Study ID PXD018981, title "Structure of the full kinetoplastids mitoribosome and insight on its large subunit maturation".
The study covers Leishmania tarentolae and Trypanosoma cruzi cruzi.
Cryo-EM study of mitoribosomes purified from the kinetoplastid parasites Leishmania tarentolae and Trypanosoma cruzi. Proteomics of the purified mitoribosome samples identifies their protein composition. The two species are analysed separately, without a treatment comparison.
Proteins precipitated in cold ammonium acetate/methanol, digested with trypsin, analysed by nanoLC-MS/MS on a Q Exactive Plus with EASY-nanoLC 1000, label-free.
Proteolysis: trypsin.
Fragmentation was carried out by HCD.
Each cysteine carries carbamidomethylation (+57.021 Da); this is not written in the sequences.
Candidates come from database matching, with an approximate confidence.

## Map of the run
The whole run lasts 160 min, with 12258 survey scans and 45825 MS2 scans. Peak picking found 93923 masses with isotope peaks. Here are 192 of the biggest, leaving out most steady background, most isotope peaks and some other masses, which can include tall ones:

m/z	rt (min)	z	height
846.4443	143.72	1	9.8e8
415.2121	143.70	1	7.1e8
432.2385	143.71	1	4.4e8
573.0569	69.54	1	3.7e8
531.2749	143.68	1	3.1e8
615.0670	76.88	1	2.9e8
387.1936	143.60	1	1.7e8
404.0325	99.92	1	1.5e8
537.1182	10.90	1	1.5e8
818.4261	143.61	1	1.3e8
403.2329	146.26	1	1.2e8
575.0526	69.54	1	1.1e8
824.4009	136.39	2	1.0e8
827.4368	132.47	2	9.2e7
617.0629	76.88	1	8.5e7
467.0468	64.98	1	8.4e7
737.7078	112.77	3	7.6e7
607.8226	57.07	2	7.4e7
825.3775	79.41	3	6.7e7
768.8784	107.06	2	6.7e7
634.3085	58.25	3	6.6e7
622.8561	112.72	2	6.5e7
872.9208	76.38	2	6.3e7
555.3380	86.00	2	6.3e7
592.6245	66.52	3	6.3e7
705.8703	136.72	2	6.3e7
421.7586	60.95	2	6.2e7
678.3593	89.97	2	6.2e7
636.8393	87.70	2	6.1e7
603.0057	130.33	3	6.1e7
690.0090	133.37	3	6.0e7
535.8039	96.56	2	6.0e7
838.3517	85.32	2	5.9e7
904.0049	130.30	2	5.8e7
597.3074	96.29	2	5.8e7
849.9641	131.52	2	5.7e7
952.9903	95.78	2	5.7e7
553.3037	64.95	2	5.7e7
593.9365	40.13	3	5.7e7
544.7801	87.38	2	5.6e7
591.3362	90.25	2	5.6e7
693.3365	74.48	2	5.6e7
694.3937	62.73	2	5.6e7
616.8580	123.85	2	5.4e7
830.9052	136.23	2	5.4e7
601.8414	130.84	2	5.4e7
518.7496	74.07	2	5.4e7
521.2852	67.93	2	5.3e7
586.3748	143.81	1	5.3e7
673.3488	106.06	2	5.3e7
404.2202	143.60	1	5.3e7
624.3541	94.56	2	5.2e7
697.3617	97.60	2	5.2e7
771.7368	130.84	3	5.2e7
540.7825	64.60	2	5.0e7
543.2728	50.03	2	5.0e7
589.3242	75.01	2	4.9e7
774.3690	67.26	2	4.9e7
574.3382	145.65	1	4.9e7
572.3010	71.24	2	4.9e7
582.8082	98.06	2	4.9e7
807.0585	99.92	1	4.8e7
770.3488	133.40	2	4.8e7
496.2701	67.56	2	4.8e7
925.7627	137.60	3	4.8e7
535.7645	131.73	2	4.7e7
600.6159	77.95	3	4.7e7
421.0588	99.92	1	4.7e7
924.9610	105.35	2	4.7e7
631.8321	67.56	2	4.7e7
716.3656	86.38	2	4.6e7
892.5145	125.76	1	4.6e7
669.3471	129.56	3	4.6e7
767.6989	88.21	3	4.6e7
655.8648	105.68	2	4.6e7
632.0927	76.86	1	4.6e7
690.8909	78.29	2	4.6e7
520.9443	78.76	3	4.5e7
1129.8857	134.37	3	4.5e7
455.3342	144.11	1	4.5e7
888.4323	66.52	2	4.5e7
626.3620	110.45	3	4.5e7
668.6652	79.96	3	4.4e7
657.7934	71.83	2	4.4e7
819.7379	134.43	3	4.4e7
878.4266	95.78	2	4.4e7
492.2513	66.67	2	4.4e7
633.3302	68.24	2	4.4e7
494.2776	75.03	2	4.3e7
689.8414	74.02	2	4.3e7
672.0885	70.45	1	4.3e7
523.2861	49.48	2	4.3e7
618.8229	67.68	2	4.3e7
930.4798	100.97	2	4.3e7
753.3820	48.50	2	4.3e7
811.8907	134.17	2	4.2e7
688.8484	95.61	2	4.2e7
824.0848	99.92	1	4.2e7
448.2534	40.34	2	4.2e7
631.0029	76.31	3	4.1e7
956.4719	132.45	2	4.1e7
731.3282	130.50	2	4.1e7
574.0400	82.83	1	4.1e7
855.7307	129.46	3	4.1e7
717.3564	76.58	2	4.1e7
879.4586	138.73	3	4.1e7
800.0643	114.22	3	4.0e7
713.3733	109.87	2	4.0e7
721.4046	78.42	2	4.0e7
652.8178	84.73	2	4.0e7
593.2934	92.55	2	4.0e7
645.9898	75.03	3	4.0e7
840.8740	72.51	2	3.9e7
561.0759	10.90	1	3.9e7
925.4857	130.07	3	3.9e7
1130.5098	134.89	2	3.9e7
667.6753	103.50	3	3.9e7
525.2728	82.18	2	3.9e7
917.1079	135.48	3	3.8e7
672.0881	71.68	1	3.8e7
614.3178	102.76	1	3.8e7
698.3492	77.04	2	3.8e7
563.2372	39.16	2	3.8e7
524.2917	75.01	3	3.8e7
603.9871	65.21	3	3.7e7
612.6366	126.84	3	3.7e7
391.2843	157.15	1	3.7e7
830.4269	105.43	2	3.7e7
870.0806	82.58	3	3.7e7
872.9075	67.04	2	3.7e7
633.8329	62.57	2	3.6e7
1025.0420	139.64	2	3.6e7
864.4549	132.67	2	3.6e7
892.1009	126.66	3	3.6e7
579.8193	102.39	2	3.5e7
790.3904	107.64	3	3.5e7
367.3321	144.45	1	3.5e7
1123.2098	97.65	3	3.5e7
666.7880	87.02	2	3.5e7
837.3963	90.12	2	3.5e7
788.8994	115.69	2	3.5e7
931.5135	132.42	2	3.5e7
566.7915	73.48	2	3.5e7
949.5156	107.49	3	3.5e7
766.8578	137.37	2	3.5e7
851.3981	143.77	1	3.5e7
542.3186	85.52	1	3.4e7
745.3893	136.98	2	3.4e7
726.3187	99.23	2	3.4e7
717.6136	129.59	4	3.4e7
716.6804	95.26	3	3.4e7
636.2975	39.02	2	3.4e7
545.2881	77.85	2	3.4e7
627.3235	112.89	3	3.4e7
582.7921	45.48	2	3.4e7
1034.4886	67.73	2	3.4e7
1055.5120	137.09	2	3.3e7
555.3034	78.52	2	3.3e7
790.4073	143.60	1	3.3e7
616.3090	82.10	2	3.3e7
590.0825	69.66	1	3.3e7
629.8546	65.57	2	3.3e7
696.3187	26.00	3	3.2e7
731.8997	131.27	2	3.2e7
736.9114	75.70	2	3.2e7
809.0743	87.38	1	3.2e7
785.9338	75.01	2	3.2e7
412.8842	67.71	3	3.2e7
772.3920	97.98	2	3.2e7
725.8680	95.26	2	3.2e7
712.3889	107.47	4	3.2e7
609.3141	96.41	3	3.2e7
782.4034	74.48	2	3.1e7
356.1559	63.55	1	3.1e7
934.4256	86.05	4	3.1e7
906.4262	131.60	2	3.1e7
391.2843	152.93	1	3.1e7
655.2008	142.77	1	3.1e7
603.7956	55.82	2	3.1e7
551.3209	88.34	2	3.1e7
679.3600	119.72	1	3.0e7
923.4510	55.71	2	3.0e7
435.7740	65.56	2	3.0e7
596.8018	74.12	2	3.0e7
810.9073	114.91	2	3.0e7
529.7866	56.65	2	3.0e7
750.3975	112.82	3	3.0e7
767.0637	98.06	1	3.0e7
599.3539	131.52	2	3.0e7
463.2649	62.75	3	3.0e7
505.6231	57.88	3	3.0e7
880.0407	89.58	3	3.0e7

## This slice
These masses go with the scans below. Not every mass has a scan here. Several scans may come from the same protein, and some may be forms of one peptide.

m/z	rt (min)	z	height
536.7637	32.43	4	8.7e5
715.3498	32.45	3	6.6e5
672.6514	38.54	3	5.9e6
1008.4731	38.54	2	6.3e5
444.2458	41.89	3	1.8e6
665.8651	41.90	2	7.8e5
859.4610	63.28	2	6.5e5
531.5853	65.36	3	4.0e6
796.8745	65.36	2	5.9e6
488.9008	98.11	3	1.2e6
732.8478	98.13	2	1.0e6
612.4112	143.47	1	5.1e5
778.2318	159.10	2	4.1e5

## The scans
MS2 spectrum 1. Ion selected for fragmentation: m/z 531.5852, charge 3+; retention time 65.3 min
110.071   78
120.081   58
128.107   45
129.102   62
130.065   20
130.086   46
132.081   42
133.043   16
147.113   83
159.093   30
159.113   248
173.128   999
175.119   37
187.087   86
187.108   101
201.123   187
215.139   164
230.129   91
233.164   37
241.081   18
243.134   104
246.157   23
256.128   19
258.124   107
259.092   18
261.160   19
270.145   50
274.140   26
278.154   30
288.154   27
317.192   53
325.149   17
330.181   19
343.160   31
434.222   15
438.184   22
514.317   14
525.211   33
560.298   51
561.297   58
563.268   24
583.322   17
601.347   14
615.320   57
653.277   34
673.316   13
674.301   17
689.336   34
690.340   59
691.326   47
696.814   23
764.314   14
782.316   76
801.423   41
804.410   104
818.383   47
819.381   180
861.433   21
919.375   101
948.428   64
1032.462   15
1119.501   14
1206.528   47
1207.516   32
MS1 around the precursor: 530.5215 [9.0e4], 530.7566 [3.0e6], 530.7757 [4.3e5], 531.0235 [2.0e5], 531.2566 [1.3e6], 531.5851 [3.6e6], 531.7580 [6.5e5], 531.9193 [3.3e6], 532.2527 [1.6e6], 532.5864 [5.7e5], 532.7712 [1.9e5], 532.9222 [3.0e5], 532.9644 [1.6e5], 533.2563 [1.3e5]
What each peak is: immonium H 110.071; y1-H2O 129.102; y1-NH3 130.086; immonium C(cam) 133.043; y1 147.113; int. SV-CO 159.113; a2 173.128; int. SV 187.108; b2 201.123; int. SVS-H2O 256.128; b3-H2O 270.145; int. SVS 274.140; y2 278.154; b3 288.154; y3 438.184; y4 525.211; y5 653.277; y12^2+ 696.814; y6-H2O 764.314; y6 782.316; y7 919.375; y8 1032.462; y9 1119.501; y10 1206.528
Rank 1: SLSVSSLHEQSCMK - 99%
Protein: Uncharacterized protein (LtaPh_3317300, A0A640KWM2)
Another precursor seems to contribute: AWLQEEASK (2+, m/z 531.27): b2 258.124; y4 434.222; y5 563.268; y6 691.326; y7 804.410

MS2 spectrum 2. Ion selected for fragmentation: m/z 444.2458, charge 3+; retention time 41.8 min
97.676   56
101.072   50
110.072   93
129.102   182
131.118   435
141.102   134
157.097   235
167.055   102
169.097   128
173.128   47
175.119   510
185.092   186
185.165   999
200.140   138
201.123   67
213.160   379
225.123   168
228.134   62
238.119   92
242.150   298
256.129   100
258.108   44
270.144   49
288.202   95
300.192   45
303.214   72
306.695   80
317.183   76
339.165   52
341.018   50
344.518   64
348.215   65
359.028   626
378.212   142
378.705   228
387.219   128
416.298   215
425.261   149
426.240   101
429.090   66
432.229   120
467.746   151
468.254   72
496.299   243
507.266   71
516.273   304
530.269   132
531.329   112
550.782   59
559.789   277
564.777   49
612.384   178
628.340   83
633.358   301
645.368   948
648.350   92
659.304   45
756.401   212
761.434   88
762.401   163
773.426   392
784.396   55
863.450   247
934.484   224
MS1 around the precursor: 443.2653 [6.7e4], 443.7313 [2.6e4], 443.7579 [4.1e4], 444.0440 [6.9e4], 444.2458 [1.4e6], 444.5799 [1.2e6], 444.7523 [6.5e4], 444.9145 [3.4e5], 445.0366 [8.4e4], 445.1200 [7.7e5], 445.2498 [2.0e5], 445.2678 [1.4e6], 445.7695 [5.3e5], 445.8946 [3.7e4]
What each peak is: immonium H 110.072; y1 175.119; a2 185.165; b2 213.160; int. SPA-H2O 238.119; int. SPA 256.129; int. PAT 270.144; y2 288.202; b3 300.192; y5^2+ 317.183; y9^3+ 344.518; y3 425.261; y7^2+ 432.229; y8^2+ 467.746; y4 496.299; y9-H2O^2+ 507.266; y9^2+ 516.273; y10-H2O^2+ 550.782; y10^2+ 559.789; y5 633.358; y6 762.401; y7 863.450; y8 934.484
Rank 1: VLSPATEHAHLR - 99%
Protein: Uncharacterized protein (LtaPh_3317300, A0A640KWM2)

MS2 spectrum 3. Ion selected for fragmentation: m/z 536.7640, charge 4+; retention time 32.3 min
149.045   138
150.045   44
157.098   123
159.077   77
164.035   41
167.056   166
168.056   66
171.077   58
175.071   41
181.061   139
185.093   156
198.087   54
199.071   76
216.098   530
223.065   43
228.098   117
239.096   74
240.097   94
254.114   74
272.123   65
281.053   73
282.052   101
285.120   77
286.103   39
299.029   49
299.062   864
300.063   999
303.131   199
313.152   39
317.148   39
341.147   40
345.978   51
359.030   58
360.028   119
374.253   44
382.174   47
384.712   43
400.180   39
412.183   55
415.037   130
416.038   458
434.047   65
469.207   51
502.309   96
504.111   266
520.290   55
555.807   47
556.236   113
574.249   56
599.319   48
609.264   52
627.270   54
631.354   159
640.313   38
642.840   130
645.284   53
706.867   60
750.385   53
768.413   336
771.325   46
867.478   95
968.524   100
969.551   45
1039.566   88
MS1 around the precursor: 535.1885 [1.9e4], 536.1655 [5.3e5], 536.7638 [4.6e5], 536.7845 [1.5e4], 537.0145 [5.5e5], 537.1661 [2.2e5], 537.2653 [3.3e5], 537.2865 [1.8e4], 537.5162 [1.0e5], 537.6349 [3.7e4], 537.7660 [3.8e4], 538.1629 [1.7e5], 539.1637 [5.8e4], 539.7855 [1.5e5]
What each peak is: b2-H2O 198.087; b2-NH3 199.071; b2 216.098; int. SPS-H2O 254.114; int. SPS 272.123; b3-H2O 285.120; b3-NH3 286.103; b3 303.131; int. QSP 313.152; int. ASSA 317.148; y3 374.253; b4-H2O 382.174; y6^2+ 384.712; b4 400.180; b5-H2O 469.207; y4 502.309; y9^2+ 520.290; y10^2+ 555.807; b6-H2O 556.236; b6 574.249; y11^2+ 599.319; b7-H2O 627.270; y5 631.354; y12^2+ 642.840; b7 645.284; y14^2+ 706.867; y15^2+ 750.385; y6 768.413; b9-H2O 771.325; y7 867.478; y8 968.524; y9 1039.566
Rank 1: SQSPSSASGASSAATVHEQARK - 99%
Protein: Uncharacterized protein (LtaPh_3317300, A0A640KWM2)

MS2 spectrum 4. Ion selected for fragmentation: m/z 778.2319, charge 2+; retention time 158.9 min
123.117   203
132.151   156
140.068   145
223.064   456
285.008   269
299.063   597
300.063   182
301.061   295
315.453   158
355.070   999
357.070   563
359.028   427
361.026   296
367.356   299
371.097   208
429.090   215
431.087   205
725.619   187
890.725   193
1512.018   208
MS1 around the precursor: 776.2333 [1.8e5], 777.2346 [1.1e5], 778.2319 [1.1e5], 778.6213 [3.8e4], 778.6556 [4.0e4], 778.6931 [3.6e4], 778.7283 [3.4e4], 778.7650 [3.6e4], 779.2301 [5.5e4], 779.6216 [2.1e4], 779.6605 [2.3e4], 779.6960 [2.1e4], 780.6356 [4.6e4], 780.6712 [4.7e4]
What each peak is: nothing assigned
Rank 1: not identified

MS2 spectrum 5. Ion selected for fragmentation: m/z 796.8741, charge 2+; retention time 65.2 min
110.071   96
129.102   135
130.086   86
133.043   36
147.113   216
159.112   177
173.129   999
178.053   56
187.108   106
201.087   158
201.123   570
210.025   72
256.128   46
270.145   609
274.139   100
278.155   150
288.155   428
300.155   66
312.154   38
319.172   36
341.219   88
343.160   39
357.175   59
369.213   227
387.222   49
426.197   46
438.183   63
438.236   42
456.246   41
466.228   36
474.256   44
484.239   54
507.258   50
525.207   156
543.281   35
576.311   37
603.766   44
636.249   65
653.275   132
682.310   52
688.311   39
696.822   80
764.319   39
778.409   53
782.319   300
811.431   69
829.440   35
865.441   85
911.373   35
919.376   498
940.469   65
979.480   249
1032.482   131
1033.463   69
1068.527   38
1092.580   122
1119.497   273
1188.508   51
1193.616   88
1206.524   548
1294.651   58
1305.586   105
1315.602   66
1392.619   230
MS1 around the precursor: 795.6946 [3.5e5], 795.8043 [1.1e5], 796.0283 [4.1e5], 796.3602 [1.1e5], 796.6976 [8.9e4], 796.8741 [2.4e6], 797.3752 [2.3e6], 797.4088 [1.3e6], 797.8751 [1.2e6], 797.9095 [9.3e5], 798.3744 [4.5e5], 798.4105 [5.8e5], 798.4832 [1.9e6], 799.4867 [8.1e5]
The same neutral mass as scan 1, at another charge and at about the same time. Recurring here: scan 1's y2, y3, y5, y6, y7, y9, y10 and y12^2+.
What each peak is: immonium H 110.071; y1-H2O 129.102; y1-NH3 130.086; immonium C(cam) 133.043; y1 147.113; int. SV-CO 159.112; a2 173.129; int. SV 187.108; b2 201.123; int. SVS-H2O 256.128; b3-H2O 270.145; int. SVS 274.139; y2 278.155; b3 288.155; b4-H2O 369.213; b4 387.222; y3 438.183; b5-H2O 456.246; b5 474.256; b6-H2O 543.281; y10^2+ 603.766; y5-NH3 636.249; y5 653.275; y12-NH3^2+ 688.311; y12^2+ 696.822; y6 782.319; b8 811.431; y7 919.376; b9 940.469; b10 1068.527; y9 1119.497; y10-H2O 1188.508; y10 1206.524; y11 1305.586; b12 1315.602; y12 1392.619
Rank 1: SLSVSSLHEQSCMK - 99%
Protein: Uncharacterized protein (LtaPh_3317300, A0A640KWM2)

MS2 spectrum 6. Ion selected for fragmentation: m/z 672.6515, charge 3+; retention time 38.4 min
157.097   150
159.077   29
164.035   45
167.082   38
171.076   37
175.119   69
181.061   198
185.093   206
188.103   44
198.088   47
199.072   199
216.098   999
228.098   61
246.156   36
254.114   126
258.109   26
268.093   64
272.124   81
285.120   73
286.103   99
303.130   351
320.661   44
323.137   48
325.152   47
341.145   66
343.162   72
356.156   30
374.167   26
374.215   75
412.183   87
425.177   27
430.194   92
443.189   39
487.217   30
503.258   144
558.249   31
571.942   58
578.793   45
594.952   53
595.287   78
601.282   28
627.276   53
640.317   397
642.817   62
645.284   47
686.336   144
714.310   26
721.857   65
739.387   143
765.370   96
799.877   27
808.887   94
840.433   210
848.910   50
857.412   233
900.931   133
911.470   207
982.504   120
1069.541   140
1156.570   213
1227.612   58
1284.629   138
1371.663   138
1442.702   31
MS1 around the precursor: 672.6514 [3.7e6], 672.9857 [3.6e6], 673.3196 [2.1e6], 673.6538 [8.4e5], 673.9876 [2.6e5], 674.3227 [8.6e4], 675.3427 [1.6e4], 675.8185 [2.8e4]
Against scan 3, the neutral mass is about 128.09 Da lighter. Recurring here: that scan's b2, b3 and b7. Moved by the same mass, divided by the ion's charge: scan 3's y3 to 246.156 (y2 here), y4 to 374.215 (y3 here), y5 to 503.258 (y4 here), y6 to 640.317 (y5 here), y6^2+ to 320.661 (y5^2+ here).
What each peak is: int. SP-CO 157.097; int. SA 159.077; int. SP-H2O 167.082; y1 175.119; int. SP 185.093; a2 188.103; b2-H2O 198.088; b2-NH3 199.072; b2 216.098; y2 246.156; int. SPS-H2O 254.114; int. EQ 258.109; int. SPS 272.124; b3-H2O 285.120; b3-NH3 286.103; b3 303.130; y5^2+ 320.661; int. PSSA 343.162; y3 374.215; int. PSSAS 430.194; b5 487.217; y4 503.258; y18^3+ 571.942; y11^2+ 578.793; b7-H2O 627.276; y5 640.317; y13^2+ 642.817; b7 645.284; y14^2+ 686.336; b8-H2O 714.310; y15^2+ 721.857; y6 739.387; y16^2+ 765.370; y17-H2O^2+ 799.877; y17^2+ 808.887; y7 840.433; y18^2+ 857.412; y19^2+ 900.931; y8 911.470; y9 982.504; y10 1069.541; y11 1156.570; y12 1227.612; y13 1284.629; y14 1371.663; y15 1442.702
Rank 1: SQSPSSASGASSAATVHEQAR - 99%
Protein: Uncharacterized protein (LtaPh_3317300, A0A640KWM2)

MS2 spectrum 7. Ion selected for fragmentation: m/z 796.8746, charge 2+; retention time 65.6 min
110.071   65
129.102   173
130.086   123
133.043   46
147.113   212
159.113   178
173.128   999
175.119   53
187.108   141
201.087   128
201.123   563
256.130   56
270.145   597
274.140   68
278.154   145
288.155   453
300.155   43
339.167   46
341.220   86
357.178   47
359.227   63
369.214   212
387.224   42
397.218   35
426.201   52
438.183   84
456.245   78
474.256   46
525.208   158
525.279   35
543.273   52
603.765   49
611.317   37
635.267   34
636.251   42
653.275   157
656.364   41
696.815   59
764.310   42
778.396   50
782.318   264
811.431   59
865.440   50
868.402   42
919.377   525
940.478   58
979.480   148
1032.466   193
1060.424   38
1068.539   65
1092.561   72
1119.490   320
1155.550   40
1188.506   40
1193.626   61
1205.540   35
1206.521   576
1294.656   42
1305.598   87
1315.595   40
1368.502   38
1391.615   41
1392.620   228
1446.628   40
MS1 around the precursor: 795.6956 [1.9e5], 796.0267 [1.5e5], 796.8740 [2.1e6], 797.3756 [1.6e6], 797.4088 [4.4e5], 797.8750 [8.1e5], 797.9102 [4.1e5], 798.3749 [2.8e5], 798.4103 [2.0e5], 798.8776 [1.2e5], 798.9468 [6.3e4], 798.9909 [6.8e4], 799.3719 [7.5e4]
The same neutral mass as scan 1, at another charge and at about the same time. Recurring here: that scan's y3, y5, y6, y7, y8, y9, y10 and y12^2+.
What each peak is: immonium H 110.071; y1-H2O 129.102; y1-NH3 130.086; immonium C(cam) 133.043; y1 147.113; int. SV-CO 159.113; a2 173.128; int. SV 187.108; b2 201.123; int. SVS-H2O 256.130; b3-H2O 270.145; int. SVS 274.140; y2 278.154; b3 288.155; a4 359.227; b4-H2O 369.214; b4 387.224; b8-H2O^2+ 397.218; y3 438.183; b5-H2O 456.245; b5 474.256; b6-H2O 543.273; y10^2+ 603.765; y5-H2O 635.267; y5-NH3 636.251; y5 653.275; b7-H2O 656.364; y12^2+ 696.815; y6-H2O 764.310; y6 782.318; b8 811.431; y7 919.377; b9 940.478; y8 1032.466; b10 1068.539; y9 1119.490; b11 1155.550; y10-H2O 1188.506; y10 1206.521; y11 1305.598; b12 1315.595; y12 1392.620; b13 1446.628
Rank 1: SLSVSSLHEQSCMK - 99%
Protein: Uncharacterized protein (LtaPh_3317300, A0A640KWM2)

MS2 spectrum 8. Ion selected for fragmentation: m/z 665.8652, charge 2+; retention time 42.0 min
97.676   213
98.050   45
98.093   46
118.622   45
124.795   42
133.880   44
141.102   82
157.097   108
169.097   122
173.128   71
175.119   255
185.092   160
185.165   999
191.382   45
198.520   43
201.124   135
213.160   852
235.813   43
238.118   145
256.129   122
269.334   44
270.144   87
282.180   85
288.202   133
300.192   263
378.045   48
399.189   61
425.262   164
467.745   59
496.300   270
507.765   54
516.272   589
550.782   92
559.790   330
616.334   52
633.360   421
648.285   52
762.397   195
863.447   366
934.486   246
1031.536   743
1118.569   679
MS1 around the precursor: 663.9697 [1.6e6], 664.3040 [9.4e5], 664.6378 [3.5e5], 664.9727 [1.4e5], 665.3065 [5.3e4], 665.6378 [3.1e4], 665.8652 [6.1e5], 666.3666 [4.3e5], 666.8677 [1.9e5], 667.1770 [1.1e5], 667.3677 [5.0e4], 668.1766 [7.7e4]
Same neutral mass as scan 2, at another charge and at about the same time. Recurring here: that scan's y4, y5, y6, y7, y8, y8^2+, y9^2+ and y10^2+.
What each peak is: int. PA-CO 141.102; int. SP-CO 157.097; int. PA 169.097; int. LS-CO 173.128; y1 175.119; int. SP 185.092; a2 185.165; int. LS 201.124; b2 213.160; int. SPA-H2O 238.118; int. SPA 256.129; int. PAT 270.144; b3-H2O 282.180; y2 288.202; b3 300.192; int. PATE 399.189; y3 425.262; y8^2+ 467.745; y4 496.300; y9-NH3^2+ 507.765; y9^2+ 516.272; y10-H2O^2+ 550.782; y10^2+ 559.790; y11^2+ 616.334; y5 633.360; y6 762.397; y7 863.447; y8 934.486; y9 1031.536; y10 1118.569
Rank 1: VLSPATEHAHLR - 99%
Protein: Uncharacterized protein (LtaPh_3317300, A0A640KWM2)

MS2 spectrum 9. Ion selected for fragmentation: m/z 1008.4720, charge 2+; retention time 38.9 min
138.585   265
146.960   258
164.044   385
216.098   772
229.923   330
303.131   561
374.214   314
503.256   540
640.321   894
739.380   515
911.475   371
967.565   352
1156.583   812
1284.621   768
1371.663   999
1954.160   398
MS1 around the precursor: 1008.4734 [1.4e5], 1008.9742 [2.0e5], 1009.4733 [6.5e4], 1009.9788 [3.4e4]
The same neutral mass as scan 6, at another charge and at about the same time. Recurring here: scan 6's y3, y4, y5, y6, y8, y11, y13 and y14.
What each peak is: b2 216.098; b3 303.131; y3 374.214; y4 503.256; y5 640.321; y6 739.380; y8 911.475; y11 1156.583; y13 1284.621; y14 1371.663
Rank 1: SQSPSSASGASSAATVHEQAR - 99%
Protein: Uncharacterized protein (LtaPh_3317300, A0A640KWM2)

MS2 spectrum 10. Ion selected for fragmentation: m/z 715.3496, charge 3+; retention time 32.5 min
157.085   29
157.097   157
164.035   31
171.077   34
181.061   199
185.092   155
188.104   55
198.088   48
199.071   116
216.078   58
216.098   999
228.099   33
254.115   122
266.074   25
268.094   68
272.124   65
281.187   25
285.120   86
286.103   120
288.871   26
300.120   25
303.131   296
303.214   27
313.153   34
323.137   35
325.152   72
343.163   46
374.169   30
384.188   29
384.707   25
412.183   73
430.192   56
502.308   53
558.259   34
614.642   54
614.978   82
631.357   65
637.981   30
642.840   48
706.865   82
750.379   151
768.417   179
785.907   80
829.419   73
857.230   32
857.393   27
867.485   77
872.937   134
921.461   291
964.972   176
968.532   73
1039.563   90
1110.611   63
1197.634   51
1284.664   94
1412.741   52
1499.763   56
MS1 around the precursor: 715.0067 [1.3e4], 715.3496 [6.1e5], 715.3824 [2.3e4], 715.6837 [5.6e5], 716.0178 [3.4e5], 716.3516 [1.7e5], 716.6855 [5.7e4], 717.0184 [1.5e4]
Same neutral mass as scan 3, in a different charge state and at about the same time. Shared peaks include scan 3's y6, y6^2+, y7, y8, y9, y12^2+, y14^2+ and y15^2+.
What each peak is: int. SP-CO 157.097; int. SP 185.092; a2 188.104; b2-H2O 198.088; b2-NH3 199.071; b2 216.098; int. SPS-H2O 254.115; int. SPS 272.124; b3-H2O 285.120; b3-NH3 286.103; b3 303.131; y2 303.214; int. QSP 313.153; int. PSSA 343.163; y6^2+ 384.707; int. PSSAS 430.192; y4 502.308; y19^3+ 614.642; y19^3+ iso1 614.978; y5 631.357; y12^2+ 642.840; y14^2+ 706.865; y15^2+ 750.379; y6 768.417; y16^2+ 785.907; y17^2+ 829.419; y7 867.485; y18^2+ 872.937; y19^2+ 921.461; y20^2+ 964.972; y8 968.532; y9 1039.563; y10 1110.611; y11 1197.634; y12 1284.664; y14 1412.741; y15 1499.763
Rank 1: SQSPSSASGASSAATVHEQARK - 99%
Protein: Uncharacterized protein (LtaPh_3317300, A0A640KWM2)

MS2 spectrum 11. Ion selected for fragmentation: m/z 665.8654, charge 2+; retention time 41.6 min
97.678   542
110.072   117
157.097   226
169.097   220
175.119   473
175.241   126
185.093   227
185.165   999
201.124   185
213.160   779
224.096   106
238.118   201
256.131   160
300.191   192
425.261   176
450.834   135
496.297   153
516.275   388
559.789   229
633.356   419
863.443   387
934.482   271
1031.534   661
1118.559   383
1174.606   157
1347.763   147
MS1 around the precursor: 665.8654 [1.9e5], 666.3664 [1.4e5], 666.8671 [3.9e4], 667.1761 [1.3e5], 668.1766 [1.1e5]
Same precursor as scan 8 and at about the same time. Recurring here: that scan's y4, y5, y7, y8, y9, y9^2+, y10 and y10^2+.
What each peak is: immonium H 110.072; int. SP-CO 157.097; int. PA 169.097; y1 175.119; int. SP 185.093; a2 185.165; int. LS 201.124; b2 213.160; b3 300.191; y3 425.261; y4 496.297; y9^2+ 516.275; y10^2+ 559.789; y5 633.356; y7 863.443; y8 934.482; y9 1031.534; y10 1118.559
Rank 1: VLSPATEHAHLR - 99%
Protein: Uncharacterized protein (LtaPh_3317300, A0A640KWM2)

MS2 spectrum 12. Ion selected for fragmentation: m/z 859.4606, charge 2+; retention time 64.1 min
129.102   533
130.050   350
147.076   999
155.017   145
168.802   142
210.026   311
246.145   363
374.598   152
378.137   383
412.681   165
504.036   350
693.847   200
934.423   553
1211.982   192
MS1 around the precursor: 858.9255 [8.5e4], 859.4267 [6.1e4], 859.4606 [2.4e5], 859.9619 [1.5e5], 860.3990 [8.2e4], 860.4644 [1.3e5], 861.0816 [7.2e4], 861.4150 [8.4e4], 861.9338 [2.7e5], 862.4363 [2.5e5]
What each peak is: y1-NH3 130.050; y1 147.076
Rank 1: KQNEEIINAFASLLQ - 60%
Protein: H(+)-transporting two-sector ATPase (C3747_63g137, A0A2V2WRK3, Trypanosoma cruzi), if the peptide is right

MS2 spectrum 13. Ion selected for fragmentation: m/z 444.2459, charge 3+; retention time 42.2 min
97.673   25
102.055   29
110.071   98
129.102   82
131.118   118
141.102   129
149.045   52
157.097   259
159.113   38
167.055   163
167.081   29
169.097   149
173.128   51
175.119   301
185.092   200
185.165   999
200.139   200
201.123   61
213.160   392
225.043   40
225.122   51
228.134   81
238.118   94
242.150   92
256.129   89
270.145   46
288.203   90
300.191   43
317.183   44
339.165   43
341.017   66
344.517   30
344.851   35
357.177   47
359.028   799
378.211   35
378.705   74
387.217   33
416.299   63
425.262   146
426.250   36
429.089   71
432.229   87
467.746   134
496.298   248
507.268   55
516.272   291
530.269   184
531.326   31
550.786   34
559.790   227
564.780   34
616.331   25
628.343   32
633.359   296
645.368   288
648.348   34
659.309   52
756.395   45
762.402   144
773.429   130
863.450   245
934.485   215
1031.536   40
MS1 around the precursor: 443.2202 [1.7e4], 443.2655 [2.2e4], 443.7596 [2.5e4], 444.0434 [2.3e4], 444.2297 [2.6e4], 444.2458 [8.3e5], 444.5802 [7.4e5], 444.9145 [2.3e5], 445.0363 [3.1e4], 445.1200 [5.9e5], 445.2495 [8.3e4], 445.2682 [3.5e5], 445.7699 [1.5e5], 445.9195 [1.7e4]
Same neutral mass as scan 8, in a different charge state and at about the same time. Shared peaks include scan 8's y6, y7, y8, y8^2+, y9, y9^2+, y10^2+ and y11^2+.
What each peak is: immonium E 102.055; immonium H 110.071; int. PA-CO 141.102; int. SP-CO 157.097; int. SP-H2O 167.081; int. PA 169.097; int. LS-CO 173.128; y1 175.119; int. SP 185.092; a2 185.165; int. LS 201.123; b2 213.160; int. SPA-H2O 238.118; int. SPA 256.129; int. PAT 270.145; y2 288.203; b3 300.191; y5^2+ 317.183; y9^3+ 344.517; y9^3+ iso1 344.851; int. SPAT 357.177; y3 425.262; y7^2+ 432.229; y8^2+ 467.746; y4 496.298; y9-H2O^2+ 507.268; y9^2+ 516.272; y10-H2O^2+ 550.786; y10^2+ 559.790; y11^2+ 616.331; y5 633.359; y6 762.402; y7 863.450; y8 934.485; y9 1031.536
Rank 1: VLSPATEHAHLR - 99%
Protein: Uncharacterized protein (LtaPh_3317300, A0A640KWM2)

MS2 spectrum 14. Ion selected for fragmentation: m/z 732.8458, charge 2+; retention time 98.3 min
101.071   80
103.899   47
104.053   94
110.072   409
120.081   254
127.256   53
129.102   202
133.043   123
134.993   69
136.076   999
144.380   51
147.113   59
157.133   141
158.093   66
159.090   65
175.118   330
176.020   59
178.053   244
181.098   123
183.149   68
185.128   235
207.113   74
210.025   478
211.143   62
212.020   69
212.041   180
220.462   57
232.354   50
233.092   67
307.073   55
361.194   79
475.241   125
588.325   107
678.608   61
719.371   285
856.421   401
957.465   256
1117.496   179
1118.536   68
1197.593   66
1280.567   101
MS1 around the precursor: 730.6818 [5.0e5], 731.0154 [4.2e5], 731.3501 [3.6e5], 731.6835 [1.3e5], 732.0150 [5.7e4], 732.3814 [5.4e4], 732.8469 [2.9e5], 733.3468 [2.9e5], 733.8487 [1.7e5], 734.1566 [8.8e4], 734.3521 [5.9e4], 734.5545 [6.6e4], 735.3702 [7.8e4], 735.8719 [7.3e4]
What each peak is: immonium M 104.053; immonium H 110.072; immonium C(cam) 133.043; immonium Y 136.076; a2 157.133; y1-NH3 158.093; immonium W 159.090; y1 175.118; b2 185.128; y2 361.194; y3 475.241; y4 588.325; y5 719.371; y6 856.421; y7 957.465; y8 1117.496; y9 1280.567
Rank 1: LAYCTHMLNWR - 99%
Protein: Uncharacterized protein (LtaPh_3317300, A0A640KWM2)

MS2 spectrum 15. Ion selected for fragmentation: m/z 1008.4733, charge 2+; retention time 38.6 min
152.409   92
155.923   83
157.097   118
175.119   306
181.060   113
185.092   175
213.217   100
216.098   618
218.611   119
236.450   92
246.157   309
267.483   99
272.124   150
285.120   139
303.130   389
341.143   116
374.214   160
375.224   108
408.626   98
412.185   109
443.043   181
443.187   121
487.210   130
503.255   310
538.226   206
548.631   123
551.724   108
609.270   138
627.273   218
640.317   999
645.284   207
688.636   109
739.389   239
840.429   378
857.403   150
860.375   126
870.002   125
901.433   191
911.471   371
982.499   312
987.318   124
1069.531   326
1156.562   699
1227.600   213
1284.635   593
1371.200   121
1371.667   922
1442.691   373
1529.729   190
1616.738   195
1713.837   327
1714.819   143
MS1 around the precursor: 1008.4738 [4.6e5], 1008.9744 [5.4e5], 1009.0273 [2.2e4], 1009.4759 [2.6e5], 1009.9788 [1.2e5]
The same neutral mass as scan 6, at another charge and at about the same time. Recurring here: scan 6's y9, y10, y11, y12, y13, y14, y15 and y18^2+.
What each peak is: int. SP-CO 157.097; y1 175.119; int. SP 185.092; b2 216.098; y2 246.157; int. SPS 272.124; b3-H2O 285.120; b3 303.130; y3 374.214; b5 487.210; y4 503.255; b7-H2O 627.273; y5 640.317; b7 645.284; y6 739.389; y7 840.429; y18^2+ 857.403; b10 860.375; y8 911.471; y9 982.499; y10 1069.531; y11 1156.562; y12 1227.600; y13 1284.635; y14 1371.667; y15 1442.691; y16 1529.729; y17 1616.738; y18 1713.837
Rank 1: SQSPSSASGASSAATVHEQAR - 99%
Protein: Uncharacterized protein (LtaPh_3317300, A0A640KWM2)

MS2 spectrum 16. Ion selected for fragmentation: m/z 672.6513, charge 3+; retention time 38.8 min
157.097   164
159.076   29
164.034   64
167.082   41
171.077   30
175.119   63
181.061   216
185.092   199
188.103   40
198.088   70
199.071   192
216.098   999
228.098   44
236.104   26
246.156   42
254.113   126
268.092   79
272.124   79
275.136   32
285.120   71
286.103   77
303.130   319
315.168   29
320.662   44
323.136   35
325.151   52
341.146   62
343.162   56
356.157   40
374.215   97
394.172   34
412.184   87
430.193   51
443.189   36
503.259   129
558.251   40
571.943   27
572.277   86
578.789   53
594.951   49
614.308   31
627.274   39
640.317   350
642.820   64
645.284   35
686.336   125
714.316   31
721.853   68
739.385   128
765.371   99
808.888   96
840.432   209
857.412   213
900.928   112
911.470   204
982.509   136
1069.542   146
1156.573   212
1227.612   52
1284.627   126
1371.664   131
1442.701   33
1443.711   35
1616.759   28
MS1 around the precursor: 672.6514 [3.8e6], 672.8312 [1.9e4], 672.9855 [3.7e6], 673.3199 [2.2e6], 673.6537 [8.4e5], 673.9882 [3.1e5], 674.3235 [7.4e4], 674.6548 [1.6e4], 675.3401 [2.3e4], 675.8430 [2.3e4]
The same neutral mass as scan 15, at another charge and at about the same time. The peaks in common include scan 15's y10, y11, y12, y13, y14, y15, y17 and y18^2+.
What each peak is: int. SP-CO 157.097; int. SA 159.076; int. SP-H2O 167.082; y1 175.119; int. SP 185.092; a2 188.103; b2-H2O 198.088; b2-NH3 199.071; b2 216.098; y2 246.156; int. SPS-H2O 254.113; int. SPS 272.124; a3 275.136; b3-H2O 285.120; b3-NH3 286.103; b3 303.130; y5^2+ 320.662; int. PSSA 343.162; y3 374.215; int. PSSAS 430.193; y4 503.259; y18^3+ 571.943; y11^2+ 578.789; y12^2+ 614.308; b7-H2O 627.274; y5 640.317; y13^2+ 642.820; b7 645.284; y14^2+ 686.336; y15^2+ 721.853; y6 739.385; y16^2+ 765.371; y17^2+ 808.888; y7 840.432; y18^2+ 857.412; y19^2+ 900.928; y8 911.470; y9 982.509; y10 1069.542; y11 1156.573; y12 1227.612; y13 1284.627; y14 1371.664; y15 1442.701; y15 iso1 1443.711; y17 1616.759
Rank 1: SQSPSSASGASSAATVHEQAR - 99%
Protein: Uncharacterized protein (LtaPh_3317300, A0A640KWM2)

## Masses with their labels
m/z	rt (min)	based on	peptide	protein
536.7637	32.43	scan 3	SQSPSSASGASSAATVHEQARK	Uncharacterized protein (A0A640KWM2)
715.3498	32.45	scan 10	SQSPSSASGASSAATVHEQARK	Uncharacterized protein (A0A640KWM2)
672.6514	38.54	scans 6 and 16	SQSPSSASGASSAATVHEQAR	Uncharacterized protein (A0A640KWM2)
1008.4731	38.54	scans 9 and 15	SQSPSSASGASSAATVHEQAR	Uncharacterized protein (A0A640KWM2)
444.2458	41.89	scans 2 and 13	VLSPATEHAHLR	Uncharacterized protein (A0A640KWM2)
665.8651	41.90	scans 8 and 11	VLSPATEHAHLR	Uncharacterized protein (A0A640KWM2)
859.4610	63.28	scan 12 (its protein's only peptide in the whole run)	KQNEEIINAFASLLQ (uncertain)	H(+)-transporting two-sector ATPase (A0A2V2WRK3), if the peptide is right (rests on one peptide)
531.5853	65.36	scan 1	SLSVSSLHEQSCMK	Uncharacterized protein (A0A640KWM2)
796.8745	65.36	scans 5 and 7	SLSVSSLHEQSCMK	Uncharacterized protein (A0A640KWM2)
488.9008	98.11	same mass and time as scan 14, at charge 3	LAYCTHMLNWR	Uncharacterized protein (A0A640KWM2)
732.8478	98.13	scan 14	LAYCTHMLNWR	Uncharacterized protein (A0A640KWM2)
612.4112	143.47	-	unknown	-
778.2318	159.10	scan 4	unknown	-

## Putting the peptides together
- Scans 1, 2, 3, 5, 6, 7, 8, 9, 10, 11, 13, 14, 15 and 16: 5 peptides of Uncharacterized protein (LtaPh_3317300, A0A640KWM2). These scans cover residues 415-425, 446-471 and 482-503 of its 526 residues.